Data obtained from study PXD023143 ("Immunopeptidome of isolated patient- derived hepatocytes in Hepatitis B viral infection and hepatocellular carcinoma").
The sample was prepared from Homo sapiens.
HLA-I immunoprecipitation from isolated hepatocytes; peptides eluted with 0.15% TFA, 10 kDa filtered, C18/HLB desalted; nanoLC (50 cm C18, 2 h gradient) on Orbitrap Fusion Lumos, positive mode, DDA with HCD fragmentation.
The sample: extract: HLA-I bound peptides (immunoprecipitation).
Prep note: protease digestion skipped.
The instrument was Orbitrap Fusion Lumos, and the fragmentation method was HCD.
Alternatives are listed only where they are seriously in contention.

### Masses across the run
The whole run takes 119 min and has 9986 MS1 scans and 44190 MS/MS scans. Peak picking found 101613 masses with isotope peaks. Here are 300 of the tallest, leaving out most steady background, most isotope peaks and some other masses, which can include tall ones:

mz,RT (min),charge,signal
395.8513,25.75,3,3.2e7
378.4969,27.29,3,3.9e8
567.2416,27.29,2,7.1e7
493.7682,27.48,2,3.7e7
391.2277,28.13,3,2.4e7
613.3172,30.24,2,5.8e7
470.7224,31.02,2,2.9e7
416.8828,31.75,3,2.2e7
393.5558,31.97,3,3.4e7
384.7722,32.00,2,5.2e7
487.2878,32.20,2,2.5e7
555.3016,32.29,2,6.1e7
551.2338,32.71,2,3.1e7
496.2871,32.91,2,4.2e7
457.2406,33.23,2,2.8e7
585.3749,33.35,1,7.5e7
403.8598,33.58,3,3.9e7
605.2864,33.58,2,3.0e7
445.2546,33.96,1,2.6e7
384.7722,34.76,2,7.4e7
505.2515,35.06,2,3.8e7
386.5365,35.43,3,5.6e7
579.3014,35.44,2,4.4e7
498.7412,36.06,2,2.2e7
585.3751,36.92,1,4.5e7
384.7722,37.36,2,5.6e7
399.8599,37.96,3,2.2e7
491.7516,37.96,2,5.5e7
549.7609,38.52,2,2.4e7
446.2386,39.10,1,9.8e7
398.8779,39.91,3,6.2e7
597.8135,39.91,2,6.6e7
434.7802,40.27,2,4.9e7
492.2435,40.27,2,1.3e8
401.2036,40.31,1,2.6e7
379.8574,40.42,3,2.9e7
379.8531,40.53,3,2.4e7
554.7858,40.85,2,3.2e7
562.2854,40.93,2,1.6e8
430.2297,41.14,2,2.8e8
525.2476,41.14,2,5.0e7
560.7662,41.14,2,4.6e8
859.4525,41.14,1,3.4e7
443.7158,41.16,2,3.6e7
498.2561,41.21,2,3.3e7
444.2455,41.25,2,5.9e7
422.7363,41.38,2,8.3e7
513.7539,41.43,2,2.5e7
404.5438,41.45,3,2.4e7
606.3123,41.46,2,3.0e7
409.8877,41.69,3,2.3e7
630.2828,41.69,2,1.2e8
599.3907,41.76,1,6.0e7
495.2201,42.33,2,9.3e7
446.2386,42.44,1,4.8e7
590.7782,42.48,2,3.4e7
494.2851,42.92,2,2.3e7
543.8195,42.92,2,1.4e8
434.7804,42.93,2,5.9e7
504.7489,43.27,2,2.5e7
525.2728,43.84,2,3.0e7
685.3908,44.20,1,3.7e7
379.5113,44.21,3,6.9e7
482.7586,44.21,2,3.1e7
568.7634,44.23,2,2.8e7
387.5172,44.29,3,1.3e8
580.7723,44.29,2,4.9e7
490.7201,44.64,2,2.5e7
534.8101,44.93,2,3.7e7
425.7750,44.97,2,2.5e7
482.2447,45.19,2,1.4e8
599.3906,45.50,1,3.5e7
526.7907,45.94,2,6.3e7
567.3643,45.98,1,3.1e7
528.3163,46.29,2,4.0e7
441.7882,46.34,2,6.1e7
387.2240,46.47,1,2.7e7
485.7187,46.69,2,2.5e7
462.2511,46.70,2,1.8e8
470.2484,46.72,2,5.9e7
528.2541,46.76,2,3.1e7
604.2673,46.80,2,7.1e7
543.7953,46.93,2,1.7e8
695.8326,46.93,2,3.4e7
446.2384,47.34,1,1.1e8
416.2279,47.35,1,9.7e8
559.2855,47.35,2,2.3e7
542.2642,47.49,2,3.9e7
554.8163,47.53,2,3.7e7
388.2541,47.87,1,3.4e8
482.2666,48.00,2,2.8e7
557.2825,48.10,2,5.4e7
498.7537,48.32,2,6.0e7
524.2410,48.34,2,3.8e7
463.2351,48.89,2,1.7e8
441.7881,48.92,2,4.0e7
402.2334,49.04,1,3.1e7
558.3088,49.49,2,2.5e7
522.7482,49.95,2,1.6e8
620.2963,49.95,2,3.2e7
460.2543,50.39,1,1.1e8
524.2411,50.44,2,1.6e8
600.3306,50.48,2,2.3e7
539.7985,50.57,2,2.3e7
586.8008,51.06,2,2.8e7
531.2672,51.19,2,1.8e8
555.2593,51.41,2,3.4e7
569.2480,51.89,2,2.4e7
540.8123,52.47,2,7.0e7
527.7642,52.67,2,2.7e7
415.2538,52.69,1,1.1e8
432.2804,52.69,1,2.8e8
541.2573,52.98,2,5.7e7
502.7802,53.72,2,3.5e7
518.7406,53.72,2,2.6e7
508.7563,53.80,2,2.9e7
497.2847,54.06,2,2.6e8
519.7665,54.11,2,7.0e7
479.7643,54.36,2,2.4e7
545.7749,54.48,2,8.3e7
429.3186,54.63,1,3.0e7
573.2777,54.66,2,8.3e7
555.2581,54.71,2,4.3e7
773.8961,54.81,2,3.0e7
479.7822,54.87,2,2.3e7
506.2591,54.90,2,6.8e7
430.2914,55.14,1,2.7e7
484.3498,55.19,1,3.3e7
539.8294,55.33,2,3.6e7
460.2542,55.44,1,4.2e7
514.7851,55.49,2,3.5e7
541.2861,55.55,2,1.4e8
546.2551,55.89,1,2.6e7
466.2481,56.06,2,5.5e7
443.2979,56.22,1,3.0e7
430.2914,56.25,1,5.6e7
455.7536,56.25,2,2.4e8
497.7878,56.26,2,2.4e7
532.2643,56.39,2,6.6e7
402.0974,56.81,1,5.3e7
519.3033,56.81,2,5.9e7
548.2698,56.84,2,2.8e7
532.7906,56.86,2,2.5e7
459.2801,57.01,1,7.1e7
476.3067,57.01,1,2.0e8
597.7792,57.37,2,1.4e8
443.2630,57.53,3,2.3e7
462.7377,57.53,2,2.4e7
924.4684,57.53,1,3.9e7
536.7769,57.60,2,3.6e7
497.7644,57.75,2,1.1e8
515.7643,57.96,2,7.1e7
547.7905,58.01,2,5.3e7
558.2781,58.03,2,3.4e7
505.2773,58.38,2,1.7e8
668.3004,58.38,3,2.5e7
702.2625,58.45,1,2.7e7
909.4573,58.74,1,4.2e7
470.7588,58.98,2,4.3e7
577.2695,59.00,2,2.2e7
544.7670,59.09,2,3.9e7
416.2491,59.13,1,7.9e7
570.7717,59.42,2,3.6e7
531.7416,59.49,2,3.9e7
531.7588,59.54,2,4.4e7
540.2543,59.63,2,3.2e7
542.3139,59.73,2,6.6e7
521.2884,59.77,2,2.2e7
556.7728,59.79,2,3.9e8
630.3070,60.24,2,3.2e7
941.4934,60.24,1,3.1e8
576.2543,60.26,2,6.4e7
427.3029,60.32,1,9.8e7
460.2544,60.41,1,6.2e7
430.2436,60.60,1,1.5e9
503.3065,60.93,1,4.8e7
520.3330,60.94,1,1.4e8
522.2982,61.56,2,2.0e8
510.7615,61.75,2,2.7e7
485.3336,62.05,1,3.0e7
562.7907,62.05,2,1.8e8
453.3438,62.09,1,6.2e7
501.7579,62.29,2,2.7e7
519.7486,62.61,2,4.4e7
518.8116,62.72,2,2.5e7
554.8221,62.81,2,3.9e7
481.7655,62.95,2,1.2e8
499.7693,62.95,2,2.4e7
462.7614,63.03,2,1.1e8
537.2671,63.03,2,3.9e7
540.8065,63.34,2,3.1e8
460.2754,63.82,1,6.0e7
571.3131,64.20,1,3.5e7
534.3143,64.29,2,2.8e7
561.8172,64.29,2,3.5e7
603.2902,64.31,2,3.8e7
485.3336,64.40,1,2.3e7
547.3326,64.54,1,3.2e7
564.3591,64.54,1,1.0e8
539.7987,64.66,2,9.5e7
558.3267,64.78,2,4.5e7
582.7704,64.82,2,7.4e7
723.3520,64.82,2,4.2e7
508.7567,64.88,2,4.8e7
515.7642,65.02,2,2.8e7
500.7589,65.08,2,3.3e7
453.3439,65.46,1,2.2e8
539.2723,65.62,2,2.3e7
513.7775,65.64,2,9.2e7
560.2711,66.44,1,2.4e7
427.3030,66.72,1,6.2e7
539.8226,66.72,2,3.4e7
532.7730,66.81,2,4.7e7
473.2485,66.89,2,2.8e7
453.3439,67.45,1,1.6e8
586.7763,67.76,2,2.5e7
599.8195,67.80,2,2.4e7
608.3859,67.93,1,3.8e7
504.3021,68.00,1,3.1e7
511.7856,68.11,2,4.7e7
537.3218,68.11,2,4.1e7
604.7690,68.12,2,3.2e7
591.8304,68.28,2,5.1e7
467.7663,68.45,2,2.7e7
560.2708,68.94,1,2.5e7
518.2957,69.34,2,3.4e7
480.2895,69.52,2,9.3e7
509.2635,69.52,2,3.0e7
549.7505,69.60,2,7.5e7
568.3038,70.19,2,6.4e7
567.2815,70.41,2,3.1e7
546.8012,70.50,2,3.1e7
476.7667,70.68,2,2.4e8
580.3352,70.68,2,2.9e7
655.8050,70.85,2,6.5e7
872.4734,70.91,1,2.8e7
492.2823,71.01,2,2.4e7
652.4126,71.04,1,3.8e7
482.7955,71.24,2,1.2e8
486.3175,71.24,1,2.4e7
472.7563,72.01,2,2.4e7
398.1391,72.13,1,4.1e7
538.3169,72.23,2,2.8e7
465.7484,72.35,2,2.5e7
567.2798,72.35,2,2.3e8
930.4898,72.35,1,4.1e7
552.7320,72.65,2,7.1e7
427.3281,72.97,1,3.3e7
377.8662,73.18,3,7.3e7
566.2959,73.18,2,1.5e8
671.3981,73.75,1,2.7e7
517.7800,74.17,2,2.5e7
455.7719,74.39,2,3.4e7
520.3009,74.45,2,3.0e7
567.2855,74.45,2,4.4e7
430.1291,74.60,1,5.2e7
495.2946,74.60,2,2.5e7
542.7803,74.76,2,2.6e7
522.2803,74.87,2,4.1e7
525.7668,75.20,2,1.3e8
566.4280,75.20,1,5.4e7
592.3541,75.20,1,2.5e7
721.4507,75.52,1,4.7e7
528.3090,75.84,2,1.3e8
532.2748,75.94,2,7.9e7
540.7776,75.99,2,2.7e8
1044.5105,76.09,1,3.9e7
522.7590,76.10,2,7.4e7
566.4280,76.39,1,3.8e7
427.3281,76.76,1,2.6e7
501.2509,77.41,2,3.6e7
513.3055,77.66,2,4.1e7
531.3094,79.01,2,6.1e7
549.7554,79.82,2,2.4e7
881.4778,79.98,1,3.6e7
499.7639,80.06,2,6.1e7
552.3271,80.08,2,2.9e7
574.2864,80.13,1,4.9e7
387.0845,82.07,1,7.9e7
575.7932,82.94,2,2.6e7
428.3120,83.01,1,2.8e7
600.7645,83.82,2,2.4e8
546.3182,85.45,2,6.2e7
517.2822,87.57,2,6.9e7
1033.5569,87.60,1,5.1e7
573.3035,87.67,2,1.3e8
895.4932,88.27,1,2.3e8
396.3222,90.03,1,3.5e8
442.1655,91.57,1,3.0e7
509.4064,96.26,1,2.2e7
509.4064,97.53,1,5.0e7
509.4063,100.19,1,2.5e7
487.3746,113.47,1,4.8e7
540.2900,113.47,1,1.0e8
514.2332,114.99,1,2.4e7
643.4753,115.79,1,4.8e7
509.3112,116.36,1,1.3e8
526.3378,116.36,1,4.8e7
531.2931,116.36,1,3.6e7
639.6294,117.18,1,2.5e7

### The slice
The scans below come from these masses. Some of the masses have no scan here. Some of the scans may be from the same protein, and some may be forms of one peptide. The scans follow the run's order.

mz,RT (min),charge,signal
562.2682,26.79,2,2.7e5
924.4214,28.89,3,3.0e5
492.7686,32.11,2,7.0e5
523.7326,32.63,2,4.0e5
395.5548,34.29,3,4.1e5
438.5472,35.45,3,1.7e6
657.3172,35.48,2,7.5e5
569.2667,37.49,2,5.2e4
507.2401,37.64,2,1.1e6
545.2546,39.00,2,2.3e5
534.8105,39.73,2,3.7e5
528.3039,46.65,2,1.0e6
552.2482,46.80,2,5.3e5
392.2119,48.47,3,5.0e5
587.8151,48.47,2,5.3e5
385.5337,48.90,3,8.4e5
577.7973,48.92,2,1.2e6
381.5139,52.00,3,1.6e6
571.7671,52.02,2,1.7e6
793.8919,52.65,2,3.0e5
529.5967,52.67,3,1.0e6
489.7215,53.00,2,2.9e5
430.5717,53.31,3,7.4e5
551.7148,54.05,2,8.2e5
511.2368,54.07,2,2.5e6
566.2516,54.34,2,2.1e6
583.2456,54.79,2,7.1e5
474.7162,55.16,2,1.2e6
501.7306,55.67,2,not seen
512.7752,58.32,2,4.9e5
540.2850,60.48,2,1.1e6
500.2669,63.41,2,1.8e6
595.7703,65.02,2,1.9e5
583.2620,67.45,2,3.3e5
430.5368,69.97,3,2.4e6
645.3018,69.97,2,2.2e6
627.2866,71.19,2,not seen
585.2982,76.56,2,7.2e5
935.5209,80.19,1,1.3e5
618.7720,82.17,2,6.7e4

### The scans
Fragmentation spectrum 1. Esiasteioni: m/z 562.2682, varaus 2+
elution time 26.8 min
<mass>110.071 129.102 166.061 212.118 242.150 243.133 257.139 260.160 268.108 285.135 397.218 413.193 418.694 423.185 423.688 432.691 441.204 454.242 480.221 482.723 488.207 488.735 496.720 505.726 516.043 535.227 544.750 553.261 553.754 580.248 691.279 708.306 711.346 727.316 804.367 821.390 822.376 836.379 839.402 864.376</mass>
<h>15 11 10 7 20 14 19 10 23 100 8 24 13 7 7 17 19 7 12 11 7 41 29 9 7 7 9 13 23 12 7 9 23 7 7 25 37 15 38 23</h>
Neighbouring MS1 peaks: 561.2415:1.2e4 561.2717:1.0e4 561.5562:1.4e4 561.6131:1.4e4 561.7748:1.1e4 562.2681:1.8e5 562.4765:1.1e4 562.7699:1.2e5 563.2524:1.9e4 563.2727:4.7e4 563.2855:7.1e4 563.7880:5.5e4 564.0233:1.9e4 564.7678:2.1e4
Possible peptides: {"FHQEQGHQL": "very high, 99%"}
Ion assignments: 260.160 y2, 397.218 y3, 454.242 y4, 711.346 y6, 839.402 y7, 488.735 y8 2+, 285.135 b2, 413.193 b3, 727.316 b6, 864.376 b7, 432.691 b7 2+, 496.720 b8 2+, 242.150 y2-H2O, 243.133 y2-NH3, 821.390 y7-H2O, 822.376 y7-NH3, 480.221 y8-NH3 2+, 423.688 b7-H2O 2+, 488.207 b8-NH3 2+, 257.139 a2, 836.379 a7, 553.261 p-H2O 2+, 553.754 p-NH3 2+, 110.071 H immonium

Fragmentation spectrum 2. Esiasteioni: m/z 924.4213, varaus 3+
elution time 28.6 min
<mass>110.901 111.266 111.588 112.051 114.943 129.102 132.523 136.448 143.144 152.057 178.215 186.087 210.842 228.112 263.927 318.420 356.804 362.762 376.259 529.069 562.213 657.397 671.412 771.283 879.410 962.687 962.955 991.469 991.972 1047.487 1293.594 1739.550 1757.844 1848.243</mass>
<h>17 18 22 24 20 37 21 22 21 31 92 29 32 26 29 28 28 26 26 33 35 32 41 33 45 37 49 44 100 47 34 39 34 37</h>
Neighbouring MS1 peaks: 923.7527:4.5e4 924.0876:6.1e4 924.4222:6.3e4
Possible peptides: no confident match

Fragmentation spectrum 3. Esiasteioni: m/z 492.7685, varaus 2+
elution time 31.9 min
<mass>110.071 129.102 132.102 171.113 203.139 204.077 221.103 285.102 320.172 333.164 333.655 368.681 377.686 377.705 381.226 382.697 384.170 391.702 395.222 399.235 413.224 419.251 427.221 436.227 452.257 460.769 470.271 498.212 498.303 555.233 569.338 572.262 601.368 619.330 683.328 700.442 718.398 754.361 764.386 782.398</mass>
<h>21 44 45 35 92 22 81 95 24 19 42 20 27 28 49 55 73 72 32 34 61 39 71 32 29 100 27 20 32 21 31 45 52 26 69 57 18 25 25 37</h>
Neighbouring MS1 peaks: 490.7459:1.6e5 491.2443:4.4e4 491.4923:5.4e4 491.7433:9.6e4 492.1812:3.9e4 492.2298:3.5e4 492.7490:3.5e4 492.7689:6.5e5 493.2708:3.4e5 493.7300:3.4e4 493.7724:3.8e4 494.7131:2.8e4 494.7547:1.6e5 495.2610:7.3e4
Possible peptides: {"M(+15.99)HVNGKVAL": "very high, 99%"}
Ion assignments: 132.102 y1, 203.139 y2, 601.368 y6, 700.442 y7, 419.251 y8 2+, 285.102 b2, 384.170 b3, 498.212 b4, 555.233 b5, 683.328 b6, 782.398 b7, 391.702 b7 2+, 427.221 b8 2+, 221.103 b2-CH4SO, 320.172 b3-CH4SO, 619.330 b6-CH4SO, 333.164 b6-H2O 2+, 333.655 b6-NH3 2+, 718.398 b7-CH4SO, 764.386 b7-H2O, 382.697 b7-H2O 2+, 460.769 p-CH4SO 2+, 171.113 int(VA), 399.235 int(VNGK), 110.071 H immonium

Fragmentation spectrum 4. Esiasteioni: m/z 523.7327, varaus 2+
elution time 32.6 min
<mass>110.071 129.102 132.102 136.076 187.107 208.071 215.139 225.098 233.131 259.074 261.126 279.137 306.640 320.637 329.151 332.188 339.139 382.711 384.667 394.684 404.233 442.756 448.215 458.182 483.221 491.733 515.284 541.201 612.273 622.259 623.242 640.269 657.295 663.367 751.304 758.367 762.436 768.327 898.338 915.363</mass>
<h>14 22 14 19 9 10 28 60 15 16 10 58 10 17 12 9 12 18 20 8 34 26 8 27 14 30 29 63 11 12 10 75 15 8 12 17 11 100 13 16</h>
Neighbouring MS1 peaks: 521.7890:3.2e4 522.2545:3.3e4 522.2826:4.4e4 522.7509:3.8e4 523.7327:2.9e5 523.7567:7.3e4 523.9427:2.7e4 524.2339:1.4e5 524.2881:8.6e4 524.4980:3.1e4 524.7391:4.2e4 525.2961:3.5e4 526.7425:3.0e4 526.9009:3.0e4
Possible peptides: {"SHNSDVQM(+15.99)L": "very high, 99%"}
Ion assignments: 132.102 y1, 279.137 y2, 225.098 b2, 339.139 b3, 541.201 b5, 640.269 b6, 320.637 b6 2+, 768.327 b7, 384.667 b7 2+, 915.363 b8, 458.182 b8 2+, 215.139 y2-CH4SO, 261.126 y2-H2O, 758.367 y7-CH4SO, 622.259 b6-H2O, 623.242 b6-NH3, 751.304 b7-NH3, 898.338 b8-NH3, 612.273 a6, 491.733 p-CH4SO 2+, 110.071 H immonium

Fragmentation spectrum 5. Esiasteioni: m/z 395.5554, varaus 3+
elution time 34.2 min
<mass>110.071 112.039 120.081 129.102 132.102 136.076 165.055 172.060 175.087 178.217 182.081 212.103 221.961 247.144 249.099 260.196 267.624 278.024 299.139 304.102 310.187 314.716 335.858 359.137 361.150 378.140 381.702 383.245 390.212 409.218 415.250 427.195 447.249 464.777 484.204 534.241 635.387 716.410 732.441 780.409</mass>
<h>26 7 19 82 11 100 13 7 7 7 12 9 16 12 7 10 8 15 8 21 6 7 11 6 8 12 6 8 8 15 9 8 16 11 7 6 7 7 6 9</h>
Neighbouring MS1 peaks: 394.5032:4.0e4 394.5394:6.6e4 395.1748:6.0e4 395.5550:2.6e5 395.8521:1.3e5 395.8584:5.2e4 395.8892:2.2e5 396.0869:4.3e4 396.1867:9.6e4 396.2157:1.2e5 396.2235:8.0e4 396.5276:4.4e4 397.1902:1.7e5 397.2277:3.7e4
Possible peptides: {"KYPNM(+15.99)FKKI": "high, 90%"}
Ion assignments: 132.102 y1, 260.196 y2, 447.249 y7 2+, 732.441 y6-CH4SO, 390.212 y6-NH3 2+, 415.250 y7-CH4SO 2+, 359.137 int(PNM(+15.99)), 120.081 F immonium, 136.076 Y immonium

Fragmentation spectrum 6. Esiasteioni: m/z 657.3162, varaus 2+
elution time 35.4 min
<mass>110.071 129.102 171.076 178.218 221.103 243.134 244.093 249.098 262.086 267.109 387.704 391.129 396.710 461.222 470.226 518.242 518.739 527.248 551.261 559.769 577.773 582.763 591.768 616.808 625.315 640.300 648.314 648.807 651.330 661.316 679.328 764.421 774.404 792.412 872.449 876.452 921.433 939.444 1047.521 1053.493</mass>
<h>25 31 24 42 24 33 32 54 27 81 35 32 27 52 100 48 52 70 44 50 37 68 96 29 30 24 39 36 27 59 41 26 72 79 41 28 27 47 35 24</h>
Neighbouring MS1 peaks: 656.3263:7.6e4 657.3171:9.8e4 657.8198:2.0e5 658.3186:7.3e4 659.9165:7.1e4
Possible peptides: {"EHQRGALM(+15.99)NEI": "very high, 99%"}
Ion assignments: 1047.521 y9, 267.109 b2, 551.261 b4, 679.328 b6, 792.412 b7, 396.710 b7 2+, 939.444 b8, 470.226 b8 2+, 1053.493 b9, 527.248 b9 2+, 591.768 b10 2+, 243.134 y2-H2O, 249.098 b2-H2O, 661.316 b6-H2O, 774.404 b7-H2O, 387.704 b7-H2O 2+, 921.433 b8-H2O, 461.222 b8-H2O 2+, 518.242 b9-H2O 2+, 518.739 b9-NH3 2+, 582.763 b10-H2O 2+, 651.330 a6, 764.421 a7, 625.315 p-CH4SO 2+, 648.314 p-H2O 2+, 648.807 p-NH3 2+, 244.093 int(NE), 262.086 int(M(+15.99)N), 391.129 int(M(+15.99)NE), 110.071 H immonium

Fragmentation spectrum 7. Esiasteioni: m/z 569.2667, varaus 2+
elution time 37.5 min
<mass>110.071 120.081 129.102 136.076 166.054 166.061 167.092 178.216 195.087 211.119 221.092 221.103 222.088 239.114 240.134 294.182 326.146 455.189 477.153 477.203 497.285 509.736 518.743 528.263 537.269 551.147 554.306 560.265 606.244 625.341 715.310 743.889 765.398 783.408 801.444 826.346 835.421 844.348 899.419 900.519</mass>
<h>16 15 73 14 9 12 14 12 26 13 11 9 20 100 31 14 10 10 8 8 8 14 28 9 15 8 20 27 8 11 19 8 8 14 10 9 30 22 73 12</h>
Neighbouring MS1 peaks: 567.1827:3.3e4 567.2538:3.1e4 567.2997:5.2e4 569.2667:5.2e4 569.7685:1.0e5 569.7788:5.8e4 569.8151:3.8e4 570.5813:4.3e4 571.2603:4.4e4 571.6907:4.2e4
Possible peptides: {"THSELM(+15.99)EKF": "very high, 99%"}
Ion assignments: 294.182 y2, 899.419 y7, 518.743 y8 2+, 239.114 b2, 326.146 b3, 455.189 b4, 715.310 b6, 844.348 b7, 835.421 y7-CH4SO, 509.736 y8-H2O 2+, 221.103 b2-H2O, 826.346 b7-H2O, 211.119 a2, 537.269 p-CH4SO 2+, 560.265 p-H2O 2+, 477.203 int(SELM(+15.99)), 110.071 H immonium, 120.081 F immonium

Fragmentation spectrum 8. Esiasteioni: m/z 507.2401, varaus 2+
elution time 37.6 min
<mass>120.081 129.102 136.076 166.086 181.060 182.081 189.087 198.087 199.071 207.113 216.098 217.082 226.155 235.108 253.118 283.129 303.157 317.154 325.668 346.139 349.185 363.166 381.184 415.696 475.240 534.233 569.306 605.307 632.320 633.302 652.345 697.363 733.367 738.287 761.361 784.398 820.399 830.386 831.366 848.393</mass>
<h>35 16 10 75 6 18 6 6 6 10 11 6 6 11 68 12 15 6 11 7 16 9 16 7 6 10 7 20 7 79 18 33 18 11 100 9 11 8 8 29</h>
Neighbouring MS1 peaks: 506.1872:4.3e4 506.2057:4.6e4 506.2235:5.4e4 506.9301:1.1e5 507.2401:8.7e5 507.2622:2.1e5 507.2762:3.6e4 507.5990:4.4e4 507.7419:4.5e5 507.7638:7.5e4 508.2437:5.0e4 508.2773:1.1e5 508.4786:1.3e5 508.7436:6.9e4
Possible peptides: {"M(+15.99)ERTVQSF": "low, 50%", "PSWYVQSF": "low, 50%"}
The evidence is split between these peptides.
Ion assignments for the leading candidate: 166.086 y1, 253.118 y2, 534.233 b4, 633.302 b5, 317.154 b5 2+, 761.361 b6, 848.393 b7, 235.108 y2-H2O, 363.166 y3-H2O, 569.306 b5-CH4SO, 697.363 b6-CH4SO, 784.398 b7-CH4SO, 830.386 b7-H2O, 831.366 b7-NH3, 415.696 b7-H2O 2+, 605.307 a5, 733.367 a6, 820.399 a7, 475.240 p-CH4SO 2+, 198.087 int(QS-H2O), 216.098 int(QS), 120.081 F immonium

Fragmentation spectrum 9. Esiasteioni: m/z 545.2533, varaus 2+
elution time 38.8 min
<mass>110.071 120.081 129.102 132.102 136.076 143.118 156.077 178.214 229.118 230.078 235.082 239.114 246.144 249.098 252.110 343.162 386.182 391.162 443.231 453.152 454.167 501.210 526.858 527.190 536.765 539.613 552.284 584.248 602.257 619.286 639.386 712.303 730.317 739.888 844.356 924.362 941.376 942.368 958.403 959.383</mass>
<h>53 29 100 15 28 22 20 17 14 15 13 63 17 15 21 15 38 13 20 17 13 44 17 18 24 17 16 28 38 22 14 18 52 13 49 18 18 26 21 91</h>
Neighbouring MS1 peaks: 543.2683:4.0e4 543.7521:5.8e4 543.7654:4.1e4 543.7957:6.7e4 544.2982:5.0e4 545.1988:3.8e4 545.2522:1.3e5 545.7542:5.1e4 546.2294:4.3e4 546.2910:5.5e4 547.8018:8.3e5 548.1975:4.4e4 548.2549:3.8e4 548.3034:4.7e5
Possible peptides: {"THFDTQNNI": "very high, 99%"}
Ion assignments: 132.102 y1, 246.144 y2, 239.114 b2, 386.182 b3, 501.210 b4, 602.257 b5, 730.317 b6, 844.356 b7, 958.403 b8, 229.118 y2-NH3, 343.162 y3-NH3, 584.248 b5-H2O, 712.303 b6-H2O, 941.376 b8-NH3, 110.071 H immonium, 120.081 F immonium

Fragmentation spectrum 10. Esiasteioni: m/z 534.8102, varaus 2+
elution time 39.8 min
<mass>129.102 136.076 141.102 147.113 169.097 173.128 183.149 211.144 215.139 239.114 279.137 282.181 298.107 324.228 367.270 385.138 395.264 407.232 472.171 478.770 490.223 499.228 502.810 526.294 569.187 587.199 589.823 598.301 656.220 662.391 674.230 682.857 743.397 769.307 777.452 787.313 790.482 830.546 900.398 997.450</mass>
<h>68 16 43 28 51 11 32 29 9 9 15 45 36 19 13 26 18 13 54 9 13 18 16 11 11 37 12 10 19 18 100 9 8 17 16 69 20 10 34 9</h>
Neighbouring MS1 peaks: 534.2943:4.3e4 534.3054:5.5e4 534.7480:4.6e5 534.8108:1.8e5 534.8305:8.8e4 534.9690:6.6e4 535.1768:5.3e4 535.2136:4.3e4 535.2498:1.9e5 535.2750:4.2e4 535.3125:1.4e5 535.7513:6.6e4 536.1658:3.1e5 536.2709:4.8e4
Possible peptides: {"KYTAVVKM(+15.99)I": "high, 90%"}
Ion assignments: 279.137 y2, 407.232 y3, 777.452 y7, 662.391 b6, 790.482 b7, 215.139 y2-CH4SO, 502.810 p-CH4SO 2+, 526.294 p-NH3 2+, 136.076 Y immonium

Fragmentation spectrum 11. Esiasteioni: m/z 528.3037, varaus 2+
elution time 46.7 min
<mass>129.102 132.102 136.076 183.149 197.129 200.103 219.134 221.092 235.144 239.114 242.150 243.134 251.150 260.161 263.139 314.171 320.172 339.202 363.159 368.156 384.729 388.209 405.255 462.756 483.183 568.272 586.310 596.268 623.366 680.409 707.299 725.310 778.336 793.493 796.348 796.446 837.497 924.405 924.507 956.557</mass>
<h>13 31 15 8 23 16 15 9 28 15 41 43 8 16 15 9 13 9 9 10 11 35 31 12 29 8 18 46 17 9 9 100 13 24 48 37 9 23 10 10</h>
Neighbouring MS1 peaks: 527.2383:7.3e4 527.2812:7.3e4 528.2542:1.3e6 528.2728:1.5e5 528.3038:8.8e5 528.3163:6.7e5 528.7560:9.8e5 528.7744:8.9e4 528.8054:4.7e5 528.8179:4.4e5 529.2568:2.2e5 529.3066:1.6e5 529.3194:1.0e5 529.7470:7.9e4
Possible peptides: {"IHHPTPIQI": "very high, 99%"}
Ion assignments: 132.102 y1, 260.161 y2, 251.150 b2, 388.209 b3, 243.134 b4 2+, 586.310 b5, 796.446 b7, 924.507 b8, 462.756 b8 2+, 242.150 y2-H2O, 339.202 int(PIQ)
Looks chimeric with: EHTDLEAQI (2+, m/z 528.25): 368.156 b3, 483.183 b4, 596.268 b5, 725.310 b6, 796.348 b7, 924.405 b8

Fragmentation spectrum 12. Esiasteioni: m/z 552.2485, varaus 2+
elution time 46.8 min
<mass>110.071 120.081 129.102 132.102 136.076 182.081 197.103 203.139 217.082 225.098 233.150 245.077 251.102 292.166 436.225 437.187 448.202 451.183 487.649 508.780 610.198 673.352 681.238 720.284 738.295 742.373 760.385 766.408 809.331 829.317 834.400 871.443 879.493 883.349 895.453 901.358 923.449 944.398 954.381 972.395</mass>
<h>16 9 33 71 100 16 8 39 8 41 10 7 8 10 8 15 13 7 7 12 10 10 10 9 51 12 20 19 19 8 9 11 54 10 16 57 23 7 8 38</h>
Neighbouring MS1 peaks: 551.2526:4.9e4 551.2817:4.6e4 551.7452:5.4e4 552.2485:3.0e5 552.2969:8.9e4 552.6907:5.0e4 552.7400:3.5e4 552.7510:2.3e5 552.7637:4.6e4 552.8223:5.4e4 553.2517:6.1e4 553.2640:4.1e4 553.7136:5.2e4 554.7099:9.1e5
Possible peptides: {"YKDESDYAL": "very high, 98%"}
Ion assignments: 132.102 y1, 203.139 y2, 292.166 b2, 738.295 b6, 901.358 b7, 451.183 b7 2+, 972.395 b8, 720.284 b6-H2O, 883.349 b7-H2O, 954.381 b8-H2O, 944.398 a8, 217.082 int(ES), 245.077 int(DE), 136.076 Y immonium

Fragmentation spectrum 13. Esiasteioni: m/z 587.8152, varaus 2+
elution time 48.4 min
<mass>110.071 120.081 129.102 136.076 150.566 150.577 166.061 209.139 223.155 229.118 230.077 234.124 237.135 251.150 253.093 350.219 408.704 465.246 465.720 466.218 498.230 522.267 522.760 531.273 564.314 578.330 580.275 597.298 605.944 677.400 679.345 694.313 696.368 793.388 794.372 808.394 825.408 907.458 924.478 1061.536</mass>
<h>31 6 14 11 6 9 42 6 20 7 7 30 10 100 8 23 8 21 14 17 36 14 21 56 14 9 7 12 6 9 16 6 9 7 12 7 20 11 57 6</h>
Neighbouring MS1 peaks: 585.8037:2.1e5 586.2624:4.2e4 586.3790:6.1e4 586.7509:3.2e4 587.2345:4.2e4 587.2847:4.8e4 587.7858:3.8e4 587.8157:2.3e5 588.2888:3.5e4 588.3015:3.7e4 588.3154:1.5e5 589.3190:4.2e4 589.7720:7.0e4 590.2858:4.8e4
Possible peptides: {"IHVEVVHDNL": "very high, 99%"}
Ion assignments: 498.230 y4, 597.298 y5, 696.368 y6, 825.408 y7, 924.478 y8, 1061.536 y9, 531.273 y9 2+, 251.150 b2, 350.219 b3, 578.330 b5, 677.400 b6, 465.246 b8 2+, 522.267 b9 2+, 229.118 y2-NH3, 580.275 y5-NH3, 679.345 y6-NH3, 907.458 y8-NH3, 522.760 y9-NH3 2+, 223.155 a2, 209.139 int(HV-CO), 230.077 int(DN), 237.135 int(HV), 253.093 int(HD), 110.071 H immonium

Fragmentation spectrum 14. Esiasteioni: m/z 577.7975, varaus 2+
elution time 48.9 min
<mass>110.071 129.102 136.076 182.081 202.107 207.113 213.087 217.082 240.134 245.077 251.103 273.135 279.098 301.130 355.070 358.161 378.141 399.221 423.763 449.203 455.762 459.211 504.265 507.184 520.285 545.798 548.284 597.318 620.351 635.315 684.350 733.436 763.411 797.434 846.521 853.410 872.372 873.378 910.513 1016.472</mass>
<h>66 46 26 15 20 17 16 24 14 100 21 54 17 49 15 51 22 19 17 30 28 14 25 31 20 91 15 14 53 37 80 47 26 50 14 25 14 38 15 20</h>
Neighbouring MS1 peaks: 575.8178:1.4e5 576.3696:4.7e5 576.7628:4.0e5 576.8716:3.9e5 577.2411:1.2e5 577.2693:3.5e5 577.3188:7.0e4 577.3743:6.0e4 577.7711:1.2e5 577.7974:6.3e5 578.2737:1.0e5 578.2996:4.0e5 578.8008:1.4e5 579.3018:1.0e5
Possible peptides: {"DELLSKM(+15.99)RF": "very high, 99%"}
Ion assignments: 597.318 y4, 684.350 y5, 797.434 y6, 399.221 y6 2+, 910.513 y7, 455.762 y7 2+, 520.285 y8 2+, 245.077 b2, 358.161 b3, 620.351 y5-CH4SO, 733.436 y6-CH4SO, 846.521 y7-CH4SO, 423.763 y7-CH4SO 2+, 217.082 a2, 545.798 p-CH4SO 2+

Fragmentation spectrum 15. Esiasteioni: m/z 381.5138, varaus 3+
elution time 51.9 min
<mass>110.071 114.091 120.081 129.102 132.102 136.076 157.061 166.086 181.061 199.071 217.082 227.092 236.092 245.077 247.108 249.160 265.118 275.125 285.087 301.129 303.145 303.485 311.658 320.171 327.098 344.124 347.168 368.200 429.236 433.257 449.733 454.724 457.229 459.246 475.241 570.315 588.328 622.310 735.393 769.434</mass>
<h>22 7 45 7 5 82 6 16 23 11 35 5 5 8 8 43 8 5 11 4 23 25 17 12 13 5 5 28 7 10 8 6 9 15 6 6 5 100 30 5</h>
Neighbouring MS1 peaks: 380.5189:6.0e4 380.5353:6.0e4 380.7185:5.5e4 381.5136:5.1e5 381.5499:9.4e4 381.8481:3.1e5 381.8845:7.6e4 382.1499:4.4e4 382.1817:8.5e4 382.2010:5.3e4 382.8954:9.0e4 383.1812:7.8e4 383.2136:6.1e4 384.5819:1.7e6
Possible peptides: {"DEYIYRHF": "very high, 99%"}
Ion assignments: 166.086 y1, 303.145 y2, 459.246 y3, 622.310 y4, 311.658 y4 2+, 735.393 y5, 368.200 y5 2+, 449.733 y6 2+, 245.077 b2, 217.082 a2, 320.171 int(YR), 433.257 int(IYR), 457.229 int(YRH), 570.315 int(IYRH), 110.071 H immonium, 120.081 F immonium, 136.076 Y immonium

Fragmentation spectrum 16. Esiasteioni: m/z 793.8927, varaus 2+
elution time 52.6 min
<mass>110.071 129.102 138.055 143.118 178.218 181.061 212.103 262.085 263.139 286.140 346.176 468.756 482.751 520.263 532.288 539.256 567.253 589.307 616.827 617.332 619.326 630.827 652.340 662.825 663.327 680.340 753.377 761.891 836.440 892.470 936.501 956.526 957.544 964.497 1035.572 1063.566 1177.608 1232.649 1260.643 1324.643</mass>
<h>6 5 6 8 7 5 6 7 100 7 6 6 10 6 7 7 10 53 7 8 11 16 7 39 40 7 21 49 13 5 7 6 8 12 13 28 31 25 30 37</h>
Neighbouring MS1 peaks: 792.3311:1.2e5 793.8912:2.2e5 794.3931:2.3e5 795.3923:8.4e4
Possible peptides: {"GLDSGHIRGAVNM(+15.99)PF": "very high, 99%"}
Ion assignments: 263.139 y2, 286.140 b3, 567.253 b6, 680.340 b7, 836.440 b8, 964.497 b10, 482.751 b10 2+, 1063.566 b11, 532.288 b11 2+, 1177.608 b12, 589.307 b12 2+, 1324.643 b13, 662.825 b13 2+, 346.176 y3-CH4SO, 956.526 y9-CH4SO, 1260.643 b13-CH4SO, 143.118 a2, 539.256 a6, 652.340 a7, 936.501 a10, 1035.572 a11, 761.891 p-CH4SO 2+, 262.085 int(NM(+15.99)), 110.071 H immonium, 663.327 b13 2+ isotope

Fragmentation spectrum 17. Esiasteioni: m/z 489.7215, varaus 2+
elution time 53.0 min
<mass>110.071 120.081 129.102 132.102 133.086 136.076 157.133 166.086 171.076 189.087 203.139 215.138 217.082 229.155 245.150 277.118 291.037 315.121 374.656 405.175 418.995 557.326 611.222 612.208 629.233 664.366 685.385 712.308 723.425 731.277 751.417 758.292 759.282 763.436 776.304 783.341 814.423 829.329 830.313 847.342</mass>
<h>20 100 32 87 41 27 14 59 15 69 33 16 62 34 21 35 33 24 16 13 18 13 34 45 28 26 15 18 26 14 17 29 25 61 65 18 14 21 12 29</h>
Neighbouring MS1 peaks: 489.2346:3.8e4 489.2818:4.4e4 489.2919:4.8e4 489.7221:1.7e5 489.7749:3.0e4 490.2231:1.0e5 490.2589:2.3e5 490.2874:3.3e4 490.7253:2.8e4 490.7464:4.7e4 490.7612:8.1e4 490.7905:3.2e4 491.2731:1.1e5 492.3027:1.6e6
Possible peptides: {"QHM(+15.99)TDFAI": "high, 90%"}
Ion assignments: 132.102 y1, 203.139 y2, 629.233 b5, 315.121 b5 2+, 776.304 b6, 847.342 b7, 611.222 b5-H2O, 612.208 b5-NH3, 712.308 b6-CH4SO, 758.292 b6-H2O, 759.282 b6-NH3, 783.341 b7-CH4SO, 829.329 b7-H2O, 830.313 b7-NH3, 189.087 int(TD-CO), 217.082 int(TD), 110.071 H immonium, 120.081 F immonium

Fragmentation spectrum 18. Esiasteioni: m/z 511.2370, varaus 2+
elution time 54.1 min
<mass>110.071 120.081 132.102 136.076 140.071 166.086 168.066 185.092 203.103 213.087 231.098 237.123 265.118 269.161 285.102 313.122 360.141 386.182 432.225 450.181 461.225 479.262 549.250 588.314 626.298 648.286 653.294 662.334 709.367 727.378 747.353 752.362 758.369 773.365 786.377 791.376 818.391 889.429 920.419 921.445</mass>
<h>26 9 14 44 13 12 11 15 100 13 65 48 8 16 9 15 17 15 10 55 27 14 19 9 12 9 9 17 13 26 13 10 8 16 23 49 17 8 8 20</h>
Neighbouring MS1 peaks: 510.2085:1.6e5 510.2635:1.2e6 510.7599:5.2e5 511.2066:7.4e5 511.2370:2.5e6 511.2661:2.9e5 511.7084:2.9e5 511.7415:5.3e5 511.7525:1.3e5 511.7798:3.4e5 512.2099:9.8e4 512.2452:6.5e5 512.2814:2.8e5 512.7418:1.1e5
Possible peptides: {"TEELVHM(+15.99)F": "very high, 99%"}
Ion assignments: 166.086 y1, 313.122 y2, 450.181 y3, 549.250 y4, 662.334 y5, 791.376 y6, 920.419 y7, 231.098 b2, 360.141 b3, 386.182 y3-CH4SO, 727.378 y6-CH4SO, 773.365 y6-H2O, 213.087 b2-H2O, 203.103 a2, 285.102 int(HM(+15.99)), 479.262 int(ELVH), 110.071 H immonium, 120.081 F immonium

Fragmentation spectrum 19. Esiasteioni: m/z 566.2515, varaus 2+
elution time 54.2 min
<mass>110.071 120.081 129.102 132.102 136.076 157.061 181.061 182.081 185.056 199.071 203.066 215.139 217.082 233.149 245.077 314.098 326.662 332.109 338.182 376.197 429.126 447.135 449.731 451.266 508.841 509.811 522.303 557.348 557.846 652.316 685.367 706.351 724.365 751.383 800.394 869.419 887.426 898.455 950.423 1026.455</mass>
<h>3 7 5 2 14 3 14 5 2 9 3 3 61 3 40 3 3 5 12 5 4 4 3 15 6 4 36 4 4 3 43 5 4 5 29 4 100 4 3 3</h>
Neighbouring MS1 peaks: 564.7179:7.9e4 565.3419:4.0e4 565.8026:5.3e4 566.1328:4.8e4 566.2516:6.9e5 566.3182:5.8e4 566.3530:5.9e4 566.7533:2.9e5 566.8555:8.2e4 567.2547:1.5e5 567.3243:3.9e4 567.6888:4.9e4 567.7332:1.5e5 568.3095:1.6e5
Possible peptides: {"DESDYALRY": "very high, 99%"}
Ion assignments: 182.081 y1, 338.182 y2, 451.266 y3, 522.303 y4, 685.367 y5, 800.394 y6, 887.426 y7, 245.077 b2, 332.109 b3, 447.135 b4, 950.423 b8, 869.419 y7-H2O, 314.098 b3-H2O, 429.126 b4-H2O, 217.082 a2, 185.056 int(SD-H2O), 203.066 int(SD), 136.076 Y immonium

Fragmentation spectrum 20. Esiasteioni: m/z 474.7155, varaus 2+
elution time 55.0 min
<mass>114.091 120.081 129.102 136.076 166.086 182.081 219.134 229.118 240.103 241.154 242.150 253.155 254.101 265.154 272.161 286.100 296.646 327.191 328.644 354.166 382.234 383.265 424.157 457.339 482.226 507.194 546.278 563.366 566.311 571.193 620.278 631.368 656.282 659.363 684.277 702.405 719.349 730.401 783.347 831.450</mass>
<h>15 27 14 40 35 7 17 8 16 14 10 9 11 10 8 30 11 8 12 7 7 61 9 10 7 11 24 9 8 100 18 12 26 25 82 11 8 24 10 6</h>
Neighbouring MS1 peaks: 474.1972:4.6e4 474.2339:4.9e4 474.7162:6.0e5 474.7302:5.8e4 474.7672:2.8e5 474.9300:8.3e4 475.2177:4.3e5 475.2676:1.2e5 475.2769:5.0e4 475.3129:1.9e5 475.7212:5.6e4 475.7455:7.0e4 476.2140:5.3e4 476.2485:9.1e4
Possible peptides: {"GHDGGM(+15.99)IVF": "very high, 99%"}
Ion assignments: 166.086 y1, 265.154 y2, 424.157 b5, 571.193 b6, 286.100 b6 2+, 684.277 b7, 783.347 b8, 507.194 b6-CH4SO, 620.278 b7-CH4SO, 719.349 b8-CH4SO, 656.282 a7, 120.081 F immonium

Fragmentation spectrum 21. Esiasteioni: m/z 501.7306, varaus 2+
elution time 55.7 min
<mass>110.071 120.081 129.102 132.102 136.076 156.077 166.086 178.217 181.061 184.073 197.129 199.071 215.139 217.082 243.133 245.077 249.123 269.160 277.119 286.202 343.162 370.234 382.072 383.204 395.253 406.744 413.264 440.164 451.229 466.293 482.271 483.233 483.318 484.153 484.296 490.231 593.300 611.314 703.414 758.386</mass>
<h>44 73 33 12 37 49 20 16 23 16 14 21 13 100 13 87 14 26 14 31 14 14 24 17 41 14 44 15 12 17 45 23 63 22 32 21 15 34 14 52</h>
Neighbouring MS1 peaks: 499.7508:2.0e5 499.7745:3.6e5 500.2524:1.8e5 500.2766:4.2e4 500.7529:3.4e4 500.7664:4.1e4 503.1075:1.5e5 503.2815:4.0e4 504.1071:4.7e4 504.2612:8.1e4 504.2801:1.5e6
Possible peptides: {"DEFEVNIH": "very high, 99%"}
Ion assignments: 156.077 y1, 269.160 y2, 383.204 y3, 482.271 y4, 611.314 y5, 758.386 y6, 245.077 b2, 593.300 y5-H2O, 217.082 a2, 249.123 int(EF-CO), 277.119 int(EF), 343.162 int(EVN), 490.231 int(FEVN), 110.071 H immonium, 120.081 F immonium

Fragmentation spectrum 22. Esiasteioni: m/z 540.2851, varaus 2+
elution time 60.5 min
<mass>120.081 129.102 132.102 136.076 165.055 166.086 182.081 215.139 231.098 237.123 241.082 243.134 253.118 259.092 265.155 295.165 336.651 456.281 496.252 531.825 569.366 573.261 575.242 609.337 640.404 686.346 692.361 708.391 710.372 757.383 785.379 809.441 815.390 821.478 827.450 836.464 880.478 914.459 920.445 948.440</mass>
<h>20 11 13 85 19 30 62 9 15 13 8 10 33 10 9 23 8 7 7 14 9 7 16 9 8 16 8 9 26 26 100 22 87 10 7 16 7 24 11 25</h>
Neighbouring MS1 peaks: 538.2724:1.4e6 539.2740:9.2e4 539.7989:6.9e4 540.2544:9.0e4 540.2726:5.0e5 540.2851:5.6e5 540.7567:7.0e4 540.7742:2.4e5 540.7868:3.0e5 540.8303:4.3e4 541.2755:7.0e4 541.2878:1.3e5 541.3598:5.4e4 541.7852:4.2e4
Possible peptides: {"EELDKIVAY": "very high, 99%"}
Ion assignments: 182.081 y1, 253.118 y2, 708.391 y6, 821.478 y7, 259.092 b2, 827.450 b7, 241.082 b2-H2O, 710.372 b6-H2O, 809.441 b7-H2O, 880.478 b8-H2O, 231.098 a2, 456.281 int(DKIV), 136.076 Y immonium

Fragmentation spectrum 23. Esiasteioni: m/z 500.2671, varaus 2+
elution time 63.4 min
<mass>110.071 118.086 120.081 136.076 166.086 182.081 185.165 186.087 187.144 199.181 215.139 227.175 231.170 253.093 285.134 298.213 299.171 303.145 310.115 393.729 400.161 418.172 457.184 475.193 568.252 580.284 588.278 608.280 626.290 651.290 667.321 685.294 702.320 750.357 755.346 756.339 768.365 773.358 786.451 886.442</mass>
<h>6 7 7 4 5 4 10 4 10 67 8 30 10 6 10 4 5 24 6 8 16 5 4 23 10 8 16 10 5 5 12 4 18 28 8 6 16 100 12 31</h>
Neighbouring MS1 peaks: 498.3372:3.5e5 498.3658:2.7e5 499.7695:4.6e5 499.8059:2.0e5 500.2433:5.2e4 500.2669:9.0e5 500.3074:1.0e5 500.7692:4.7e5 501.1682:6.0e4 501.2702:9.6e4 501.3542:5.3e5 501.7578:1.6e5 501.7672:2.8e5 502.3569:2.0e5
Possible peptides: {"ILANIGDHF": "very high, 99%"}
Ion assignments: 166.086 y1, 303.145 y2, 418.172 y3, 475.193 y4, 588.278 y5, 702.320 y6, 773.358 y7, 886.442 y8, 227.175 b2, 298.213 b3, 285.134 y2-H2O, 400.161 y3-H2O, 457.184 y4-H2O, 685.294 y6-NH3, 755.346 y7-H2O, 199.181 a2, 186.087 int(AN), 253.093 int(DH), 299.171 int(LAN), 310.115 int(GDH), 110.071 H immonium, 120.081 F immonium

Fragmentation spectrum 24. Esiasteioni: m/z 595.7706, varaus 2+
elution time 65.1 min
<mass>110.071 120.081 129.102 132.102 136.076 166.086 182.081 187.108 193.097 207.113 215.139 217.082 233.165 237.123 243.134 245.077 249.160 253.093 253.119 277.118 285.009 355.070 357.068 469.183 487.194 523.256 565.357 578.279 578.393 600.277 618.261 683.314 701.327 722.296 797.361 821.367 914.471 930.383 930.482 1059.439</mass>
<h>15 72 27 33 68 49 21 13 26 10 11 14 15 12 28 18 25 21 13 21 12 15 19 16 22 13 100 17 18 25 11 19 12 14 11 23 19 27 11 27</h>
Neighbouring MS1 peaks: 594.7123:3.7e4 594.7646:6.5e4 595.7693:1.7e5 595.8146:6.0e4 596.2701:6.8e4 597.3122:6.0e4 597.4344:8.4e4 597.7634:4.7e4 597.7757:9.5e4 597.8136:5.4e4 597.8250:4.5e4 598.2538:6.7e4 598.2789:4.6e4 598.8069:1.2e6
Possible peptides: {"DHSFLTNDEL": "very high, 99%"}
Ion assignments: 132.102 y1, 253.093 b2, 487.194 b4, 600.277 b5, 701.327 b6, 1059.439 b9, 243.134 y2-H2O, 469.183 b4-H2O, 683.314 b6-H2O, 797.361 b7-H2O, 110.071 H immonium, 120.081 F immonium

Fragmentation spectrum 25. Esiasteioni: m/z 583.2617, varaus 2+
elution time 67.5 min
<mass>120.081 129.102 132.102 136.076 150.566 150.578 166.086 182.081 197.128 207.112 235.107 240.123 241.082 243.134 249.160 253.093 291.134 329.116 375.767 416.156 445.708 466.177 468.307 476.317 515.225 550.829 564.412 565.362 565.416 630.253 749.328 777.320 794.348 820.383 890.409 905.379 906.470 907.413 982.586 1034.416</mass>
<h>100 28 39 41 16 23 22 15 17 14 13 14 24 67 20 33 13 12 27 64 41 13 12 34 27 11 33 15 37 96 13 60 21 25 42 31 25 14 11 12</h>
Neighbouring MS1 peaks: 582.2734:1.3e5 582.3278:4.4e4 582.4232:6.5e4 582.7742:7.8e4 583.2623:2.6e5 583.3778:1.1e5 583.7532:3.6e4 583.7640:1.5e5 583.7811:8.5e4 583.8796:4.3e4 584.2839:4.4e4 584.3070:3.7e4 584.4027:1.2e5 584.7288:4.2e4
Possible peptides: {"DHYVDFQEL": "very high, 99%"}
Ion assignments: 132.102 y1, 253.093 b2, 416.156 b3, 515.225 b4, 630.253 b5, 777.320 b6, 905.379 b7, 1034.416 b8, 243.134 y2-H2O, 749.328 a6, 120.081 F immonium, 136.076 Y immonium

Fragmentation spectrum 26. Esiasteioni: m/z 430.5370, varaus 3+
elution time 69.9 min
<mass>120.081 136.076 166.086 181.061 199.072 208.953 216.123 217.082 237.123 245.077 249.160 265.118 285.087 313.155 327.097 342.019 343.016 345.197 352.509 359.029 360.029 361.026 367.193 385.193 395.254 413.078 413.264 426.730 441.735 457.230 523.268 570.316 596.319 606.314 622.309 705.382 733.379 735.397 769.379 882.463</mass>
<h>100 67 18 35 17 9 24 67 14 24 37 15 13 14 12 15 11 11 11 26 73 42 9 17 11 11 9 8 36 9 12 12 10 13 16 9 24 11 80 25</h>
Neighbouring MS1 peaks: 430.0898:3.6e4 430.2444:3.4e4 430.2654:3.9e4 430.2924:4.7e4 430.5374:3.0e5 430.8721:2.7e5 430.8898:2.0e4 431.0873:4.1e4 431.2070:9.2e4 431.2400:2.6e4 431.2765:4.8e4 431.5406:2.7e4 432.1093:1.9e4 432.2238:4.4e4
Compared with scan 15, this peptide measures about 147.07 Da heavier. Recurring here: that scan's b2 and y1. Moved by the same mass, divided by the ion's charge: scan 15's y3 to 606.314 (y4 here), y4 to 769.379 (y5 here), y4 2+ to 385.193 (y5 2+ here), y5 to 882.463 (y6 here), y5 2+ to 441.735 (y6 2+ here).
Possible peptides: {"DEYIYRHFF": "very high, 99%"}
Ion assignments: 166.086 y1, 313.155 y2, 606.314 y4, 769.379 y5, 385.193 y5 2+, 882.463 y6, 441.735 y6 2+, 523.268 y7 2+, 245.077 b2, 217.082 a2, 457.230 int(YRH), 570.316 int(IYRH), 596.319 int(YIYR), 120.081 F immonium, 136.076 Y immonium

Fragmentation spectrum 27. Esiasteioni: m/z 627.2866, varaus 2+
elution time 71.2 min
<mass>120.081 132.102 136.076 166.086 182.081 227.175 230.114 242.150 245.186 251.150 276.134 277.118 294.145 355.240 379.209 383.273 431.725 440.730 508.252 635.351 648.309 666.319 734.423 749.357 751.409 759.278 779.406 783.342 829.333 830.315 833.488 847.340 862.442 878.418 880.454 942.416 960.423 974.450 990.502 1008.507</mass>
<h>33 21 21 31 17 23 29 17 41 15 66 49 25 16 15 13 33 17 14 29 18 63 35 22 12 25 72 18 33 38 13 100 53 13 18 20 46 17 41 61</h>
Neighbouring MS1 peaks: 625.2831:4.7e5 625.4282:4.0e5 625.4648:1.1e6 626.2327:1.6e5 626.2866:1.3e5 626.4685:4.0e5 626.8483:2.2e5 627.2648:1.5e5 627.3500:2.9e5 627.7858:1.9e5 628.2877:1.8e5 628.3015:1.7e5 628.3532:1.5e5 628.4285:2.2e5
Possible peptides: {"QHM(+15.99)TDFAIQF": "high, 90%"}
Ion assignments: 166.086 y1, 294.145 y2, 847.340 b7, 960.423 b8, 276.134 y2-H2O, 277.118 y2-NH3, 759.278 b6-NH3, 783.342 b7-CH4SO, 829.333 b7-H2O, 830.315 b7-NH3, 942.416 b8-H2O, 120.081 F immonium
Looks chimeric with: IHQESALTQLL (2+, m/z 626.85): 132.102 y1, 245.186 y2, 251.150 b2, 379.209 b3, 508.252 b4, 666.319 b6, 779.406 b7, 880.454 b8, 1008.507 b9

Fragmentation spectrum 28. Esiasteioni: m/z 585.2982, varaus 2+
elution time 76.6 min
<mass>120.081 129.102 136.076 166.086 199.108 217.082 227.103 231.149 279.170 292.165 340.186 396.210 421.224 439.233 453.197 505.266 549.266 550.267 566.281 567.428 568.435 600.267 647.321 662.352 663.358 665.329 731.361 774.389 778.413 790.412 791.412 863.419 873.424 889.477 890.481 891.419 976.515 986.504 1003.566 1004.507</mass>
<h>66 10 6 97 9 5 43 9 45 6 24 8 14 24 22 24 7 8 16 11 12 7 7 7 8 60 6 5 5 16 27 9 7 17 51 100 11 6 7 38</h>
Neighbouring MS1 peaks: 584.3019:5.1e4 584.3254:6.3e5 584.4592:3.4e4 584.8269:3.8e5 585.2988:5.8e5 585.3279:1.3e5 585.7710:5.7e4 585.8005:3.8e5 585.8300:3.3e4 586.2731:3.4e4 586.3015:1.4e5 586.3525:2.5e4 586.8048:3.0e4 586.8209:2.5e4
Possible peptides: {"KYFPEPELF": "very high, 99%"}
Ion assignments: 166.086 y1, 279.170 y2, 505.266 y4, 731.361 y6, 292.165 b2, 439.233 b3, 665.329 b5, 891.419 b7, 1004.507 b8, 421.224 b3-H2O, 647.321 b5-H2O, 986.504 b8-H2O, 976.515 a8, 199.108 int(PE-CO), 227.103 int(PE), 340.186 int(PEL), 453.197 int(PEPE), 566.281 int(PEPEL), 120.081 F immonium, 136.076 Y immonium

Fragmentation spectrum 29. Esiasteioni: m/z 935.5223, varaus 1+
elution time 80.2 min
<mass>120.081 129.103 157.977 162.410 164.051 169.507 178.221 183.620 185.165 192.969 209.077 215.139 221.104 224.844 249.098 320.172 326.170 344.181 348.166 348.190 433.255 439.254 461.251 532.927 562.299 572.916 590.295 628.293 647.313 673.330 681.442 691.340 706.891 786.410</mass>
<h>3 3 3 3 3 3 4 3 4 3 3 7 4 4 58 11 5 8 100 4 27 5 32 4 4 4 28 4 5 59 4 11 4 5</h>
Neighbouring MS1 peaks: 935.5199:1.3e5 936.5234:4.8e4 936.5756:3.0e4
Possible peptides: {"(-17.03)-QHVIETLI": "very high, 99%"}
Ion assignments: 249.098 b2, 348.166 b3, 461.251 b4, 590.295 b5, 691.340 b6, 673.330 b6-H2O, 786.410 b7-H2O, 221.104 a2, 320.172 a3, 433.255 a4, 562.299 a5, 215.139 int(TL), 326.170 int(IET-H2O), 344.181 int(IET)

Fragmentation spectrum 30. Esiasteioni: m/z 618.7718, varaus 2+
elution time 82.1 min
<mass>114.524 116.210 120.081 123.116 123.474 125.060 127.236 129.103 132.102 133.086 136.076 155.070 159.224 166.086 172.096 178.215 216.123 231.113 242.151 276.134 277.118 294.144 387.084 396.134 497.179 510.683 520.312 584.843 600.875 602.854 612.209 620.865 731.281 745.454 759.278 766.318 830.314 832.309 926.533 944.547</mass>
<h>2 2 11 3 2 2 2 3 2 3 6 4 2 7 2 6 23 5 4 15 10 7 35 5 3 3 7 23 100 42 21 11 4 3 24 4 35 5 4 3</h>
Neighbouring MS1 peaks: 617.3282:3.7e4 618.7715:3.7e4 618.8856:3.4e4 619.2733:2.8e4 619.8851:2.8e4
Compared with scan 27, this peptide measures about 17.03 Da lighter. Shared peaks include that scan's y1 and y2. Shifted by that mass: scan 27's b7 to 830.314.
Possible peptides: {"(-17.03)-QHM(+15.99)TDFAIQF": "very high, 99%"}
Ion assignments: 166.086 y1, 294.144 y2, 396.134 b3, 497.179 b4, 612.209 b5, 759.278 b6, 830.314 b7, 276.134 y2-H2O, 277.118 y2-NH3, 766.318 b7-CH4SO, 731.281 a6, 120.081 F immonium

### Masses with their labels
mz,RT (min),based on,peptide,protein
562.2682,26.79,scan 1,FHQEQGHQL,TPMT
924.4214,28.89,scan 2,unknown,-
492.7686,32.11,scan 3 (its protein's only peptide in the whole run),M(+15.99)HVNGKVAL,HPGD (rests on one peptide)
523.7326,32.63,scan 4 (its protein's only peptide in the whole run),SHNSDVQM(+15.99)L,MAN2A1 (rests on one peptide)
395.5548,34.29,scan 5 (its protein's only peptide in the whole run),KYPNM(+15.99)FKKI,AHCYL2 (rests on one peptide)
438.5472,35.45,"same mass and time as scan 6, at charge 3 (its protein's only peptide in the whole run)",EHQRGALM(+15.99)NEI,RABGAP1L (rests on one peptide)
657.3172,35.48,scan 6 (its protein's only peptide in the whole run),EHQRGALM(+15.99)NEI,RABGAP1L (rests on one peptide)
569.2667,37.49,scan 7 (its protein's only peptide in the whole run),THSELM(+15.99)EKF,BCOR (rests on one peptide)
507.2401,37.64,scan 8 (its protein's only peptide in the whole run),M(+15.99)ERTVQSF (uncertain),"NSDHL, if the peptide is right (rests on one peptide)"
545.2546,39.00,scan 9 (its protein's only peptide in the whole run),THFDTQNNI,DHX36 (rests on one peptide)
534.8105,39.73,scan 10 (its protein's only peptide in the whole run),KYTAVVKM(+15.99)I,KIN (rests on one peptide)
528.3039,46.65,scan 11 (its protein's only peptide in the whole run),IHHPTPIQI,DDX41 (rests on one peptide)
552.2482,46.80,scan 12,YKDESDYAL,SPTY2D1
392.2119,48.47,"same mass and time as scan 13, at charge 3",IHVEVVHDNL,KDM3A
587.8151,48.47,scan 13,IHVEVVHDNL,KDM3A
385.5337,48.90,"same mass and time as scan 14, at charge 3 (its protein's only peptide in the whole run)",DELLSKM(+15.99)RF,SYAP1 (rests on one peptide)
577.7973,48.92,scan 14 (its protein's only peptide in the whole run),DELLSKM(+15.99)RF,SYAP1 (rests on one peptide)
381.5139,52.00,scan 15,DEYIYRHF,CCPG1
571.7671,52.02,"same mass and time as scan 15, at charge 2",DEYIYRHF,CCPG1
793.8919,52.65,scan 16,GLDSGHIRGAVNM(+15.99)PF,TST
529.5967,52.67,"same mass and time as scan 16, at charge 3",GLDSGHIRGAVNM(+15.99)PF,TST
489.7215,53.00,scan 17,QHM(+15.99)TDFAI,AP2B1
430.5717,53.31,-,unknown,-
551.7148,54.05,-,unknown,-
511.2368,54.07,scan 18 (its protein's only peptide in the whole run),TEELVHM(+15.99)F,DMAP1 (rests on one peptide)
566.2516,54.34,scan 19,DESDYALRY,SPTY2D1
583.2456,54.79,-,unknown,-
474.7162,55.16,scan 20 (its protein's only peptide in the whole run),GHDGGM(+15.99)IVF,COPA (rests on one peptide)
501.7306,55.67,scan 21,DEFEVNIH,HDLBP
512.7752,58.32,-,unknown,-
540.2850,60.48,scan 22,EELDKIVAY,TAF2
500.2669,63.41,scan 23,ILANIGDHF,KDM3A
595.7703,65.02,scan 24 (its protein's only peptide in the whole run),DHSFLTNDEL,PTPN13 (rests on one peptide)
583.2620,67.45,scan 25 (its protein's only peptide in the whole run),DHYVDFQEL,INHBE (rests on one peptide)
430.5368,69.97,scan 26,DEYIYRHFF,CCPG1
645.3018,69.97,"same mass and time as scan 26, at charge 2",DEYIYRHFF,CCPG1
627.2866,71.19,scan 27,QHM(+15.99)TDFAIQF,AP2B1
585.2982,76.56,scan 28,KYFPEPELF,CYP39A1
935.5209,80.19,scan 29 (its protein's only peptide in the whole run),(-17.03)-QHVIETLI,CCT5 (rests on one peptide)
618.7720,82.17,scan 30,(-17.03)-QHM(+15.99)TDFAIQF,AP2B1

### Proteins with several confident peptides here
- Scans 12 and 19: 2 peptides of Protein SPT2 homolog (SPTY2D1, Q68D10). These scans cover residues 630-640 of its 685 residues.
- Scans 13 and 23: 2 peptides of Lysine-specific demethylase 3A (KDM3A, Q9Y4C1). These scans cover residues 239-248 and 621-629 of its 1321 residues.
- Scans 15 and 26: 2 peptides of Cell cycle progression protein 1 (CCPG1, Q9ULG6). These scans cover residues 726-734 of its 757 residues.
- Scans 17, 27 and 30: 2 peptides of AP-2 complex subunit beta (AP2B1, P63010). These scans cover residues 748-757 of its 937 residues.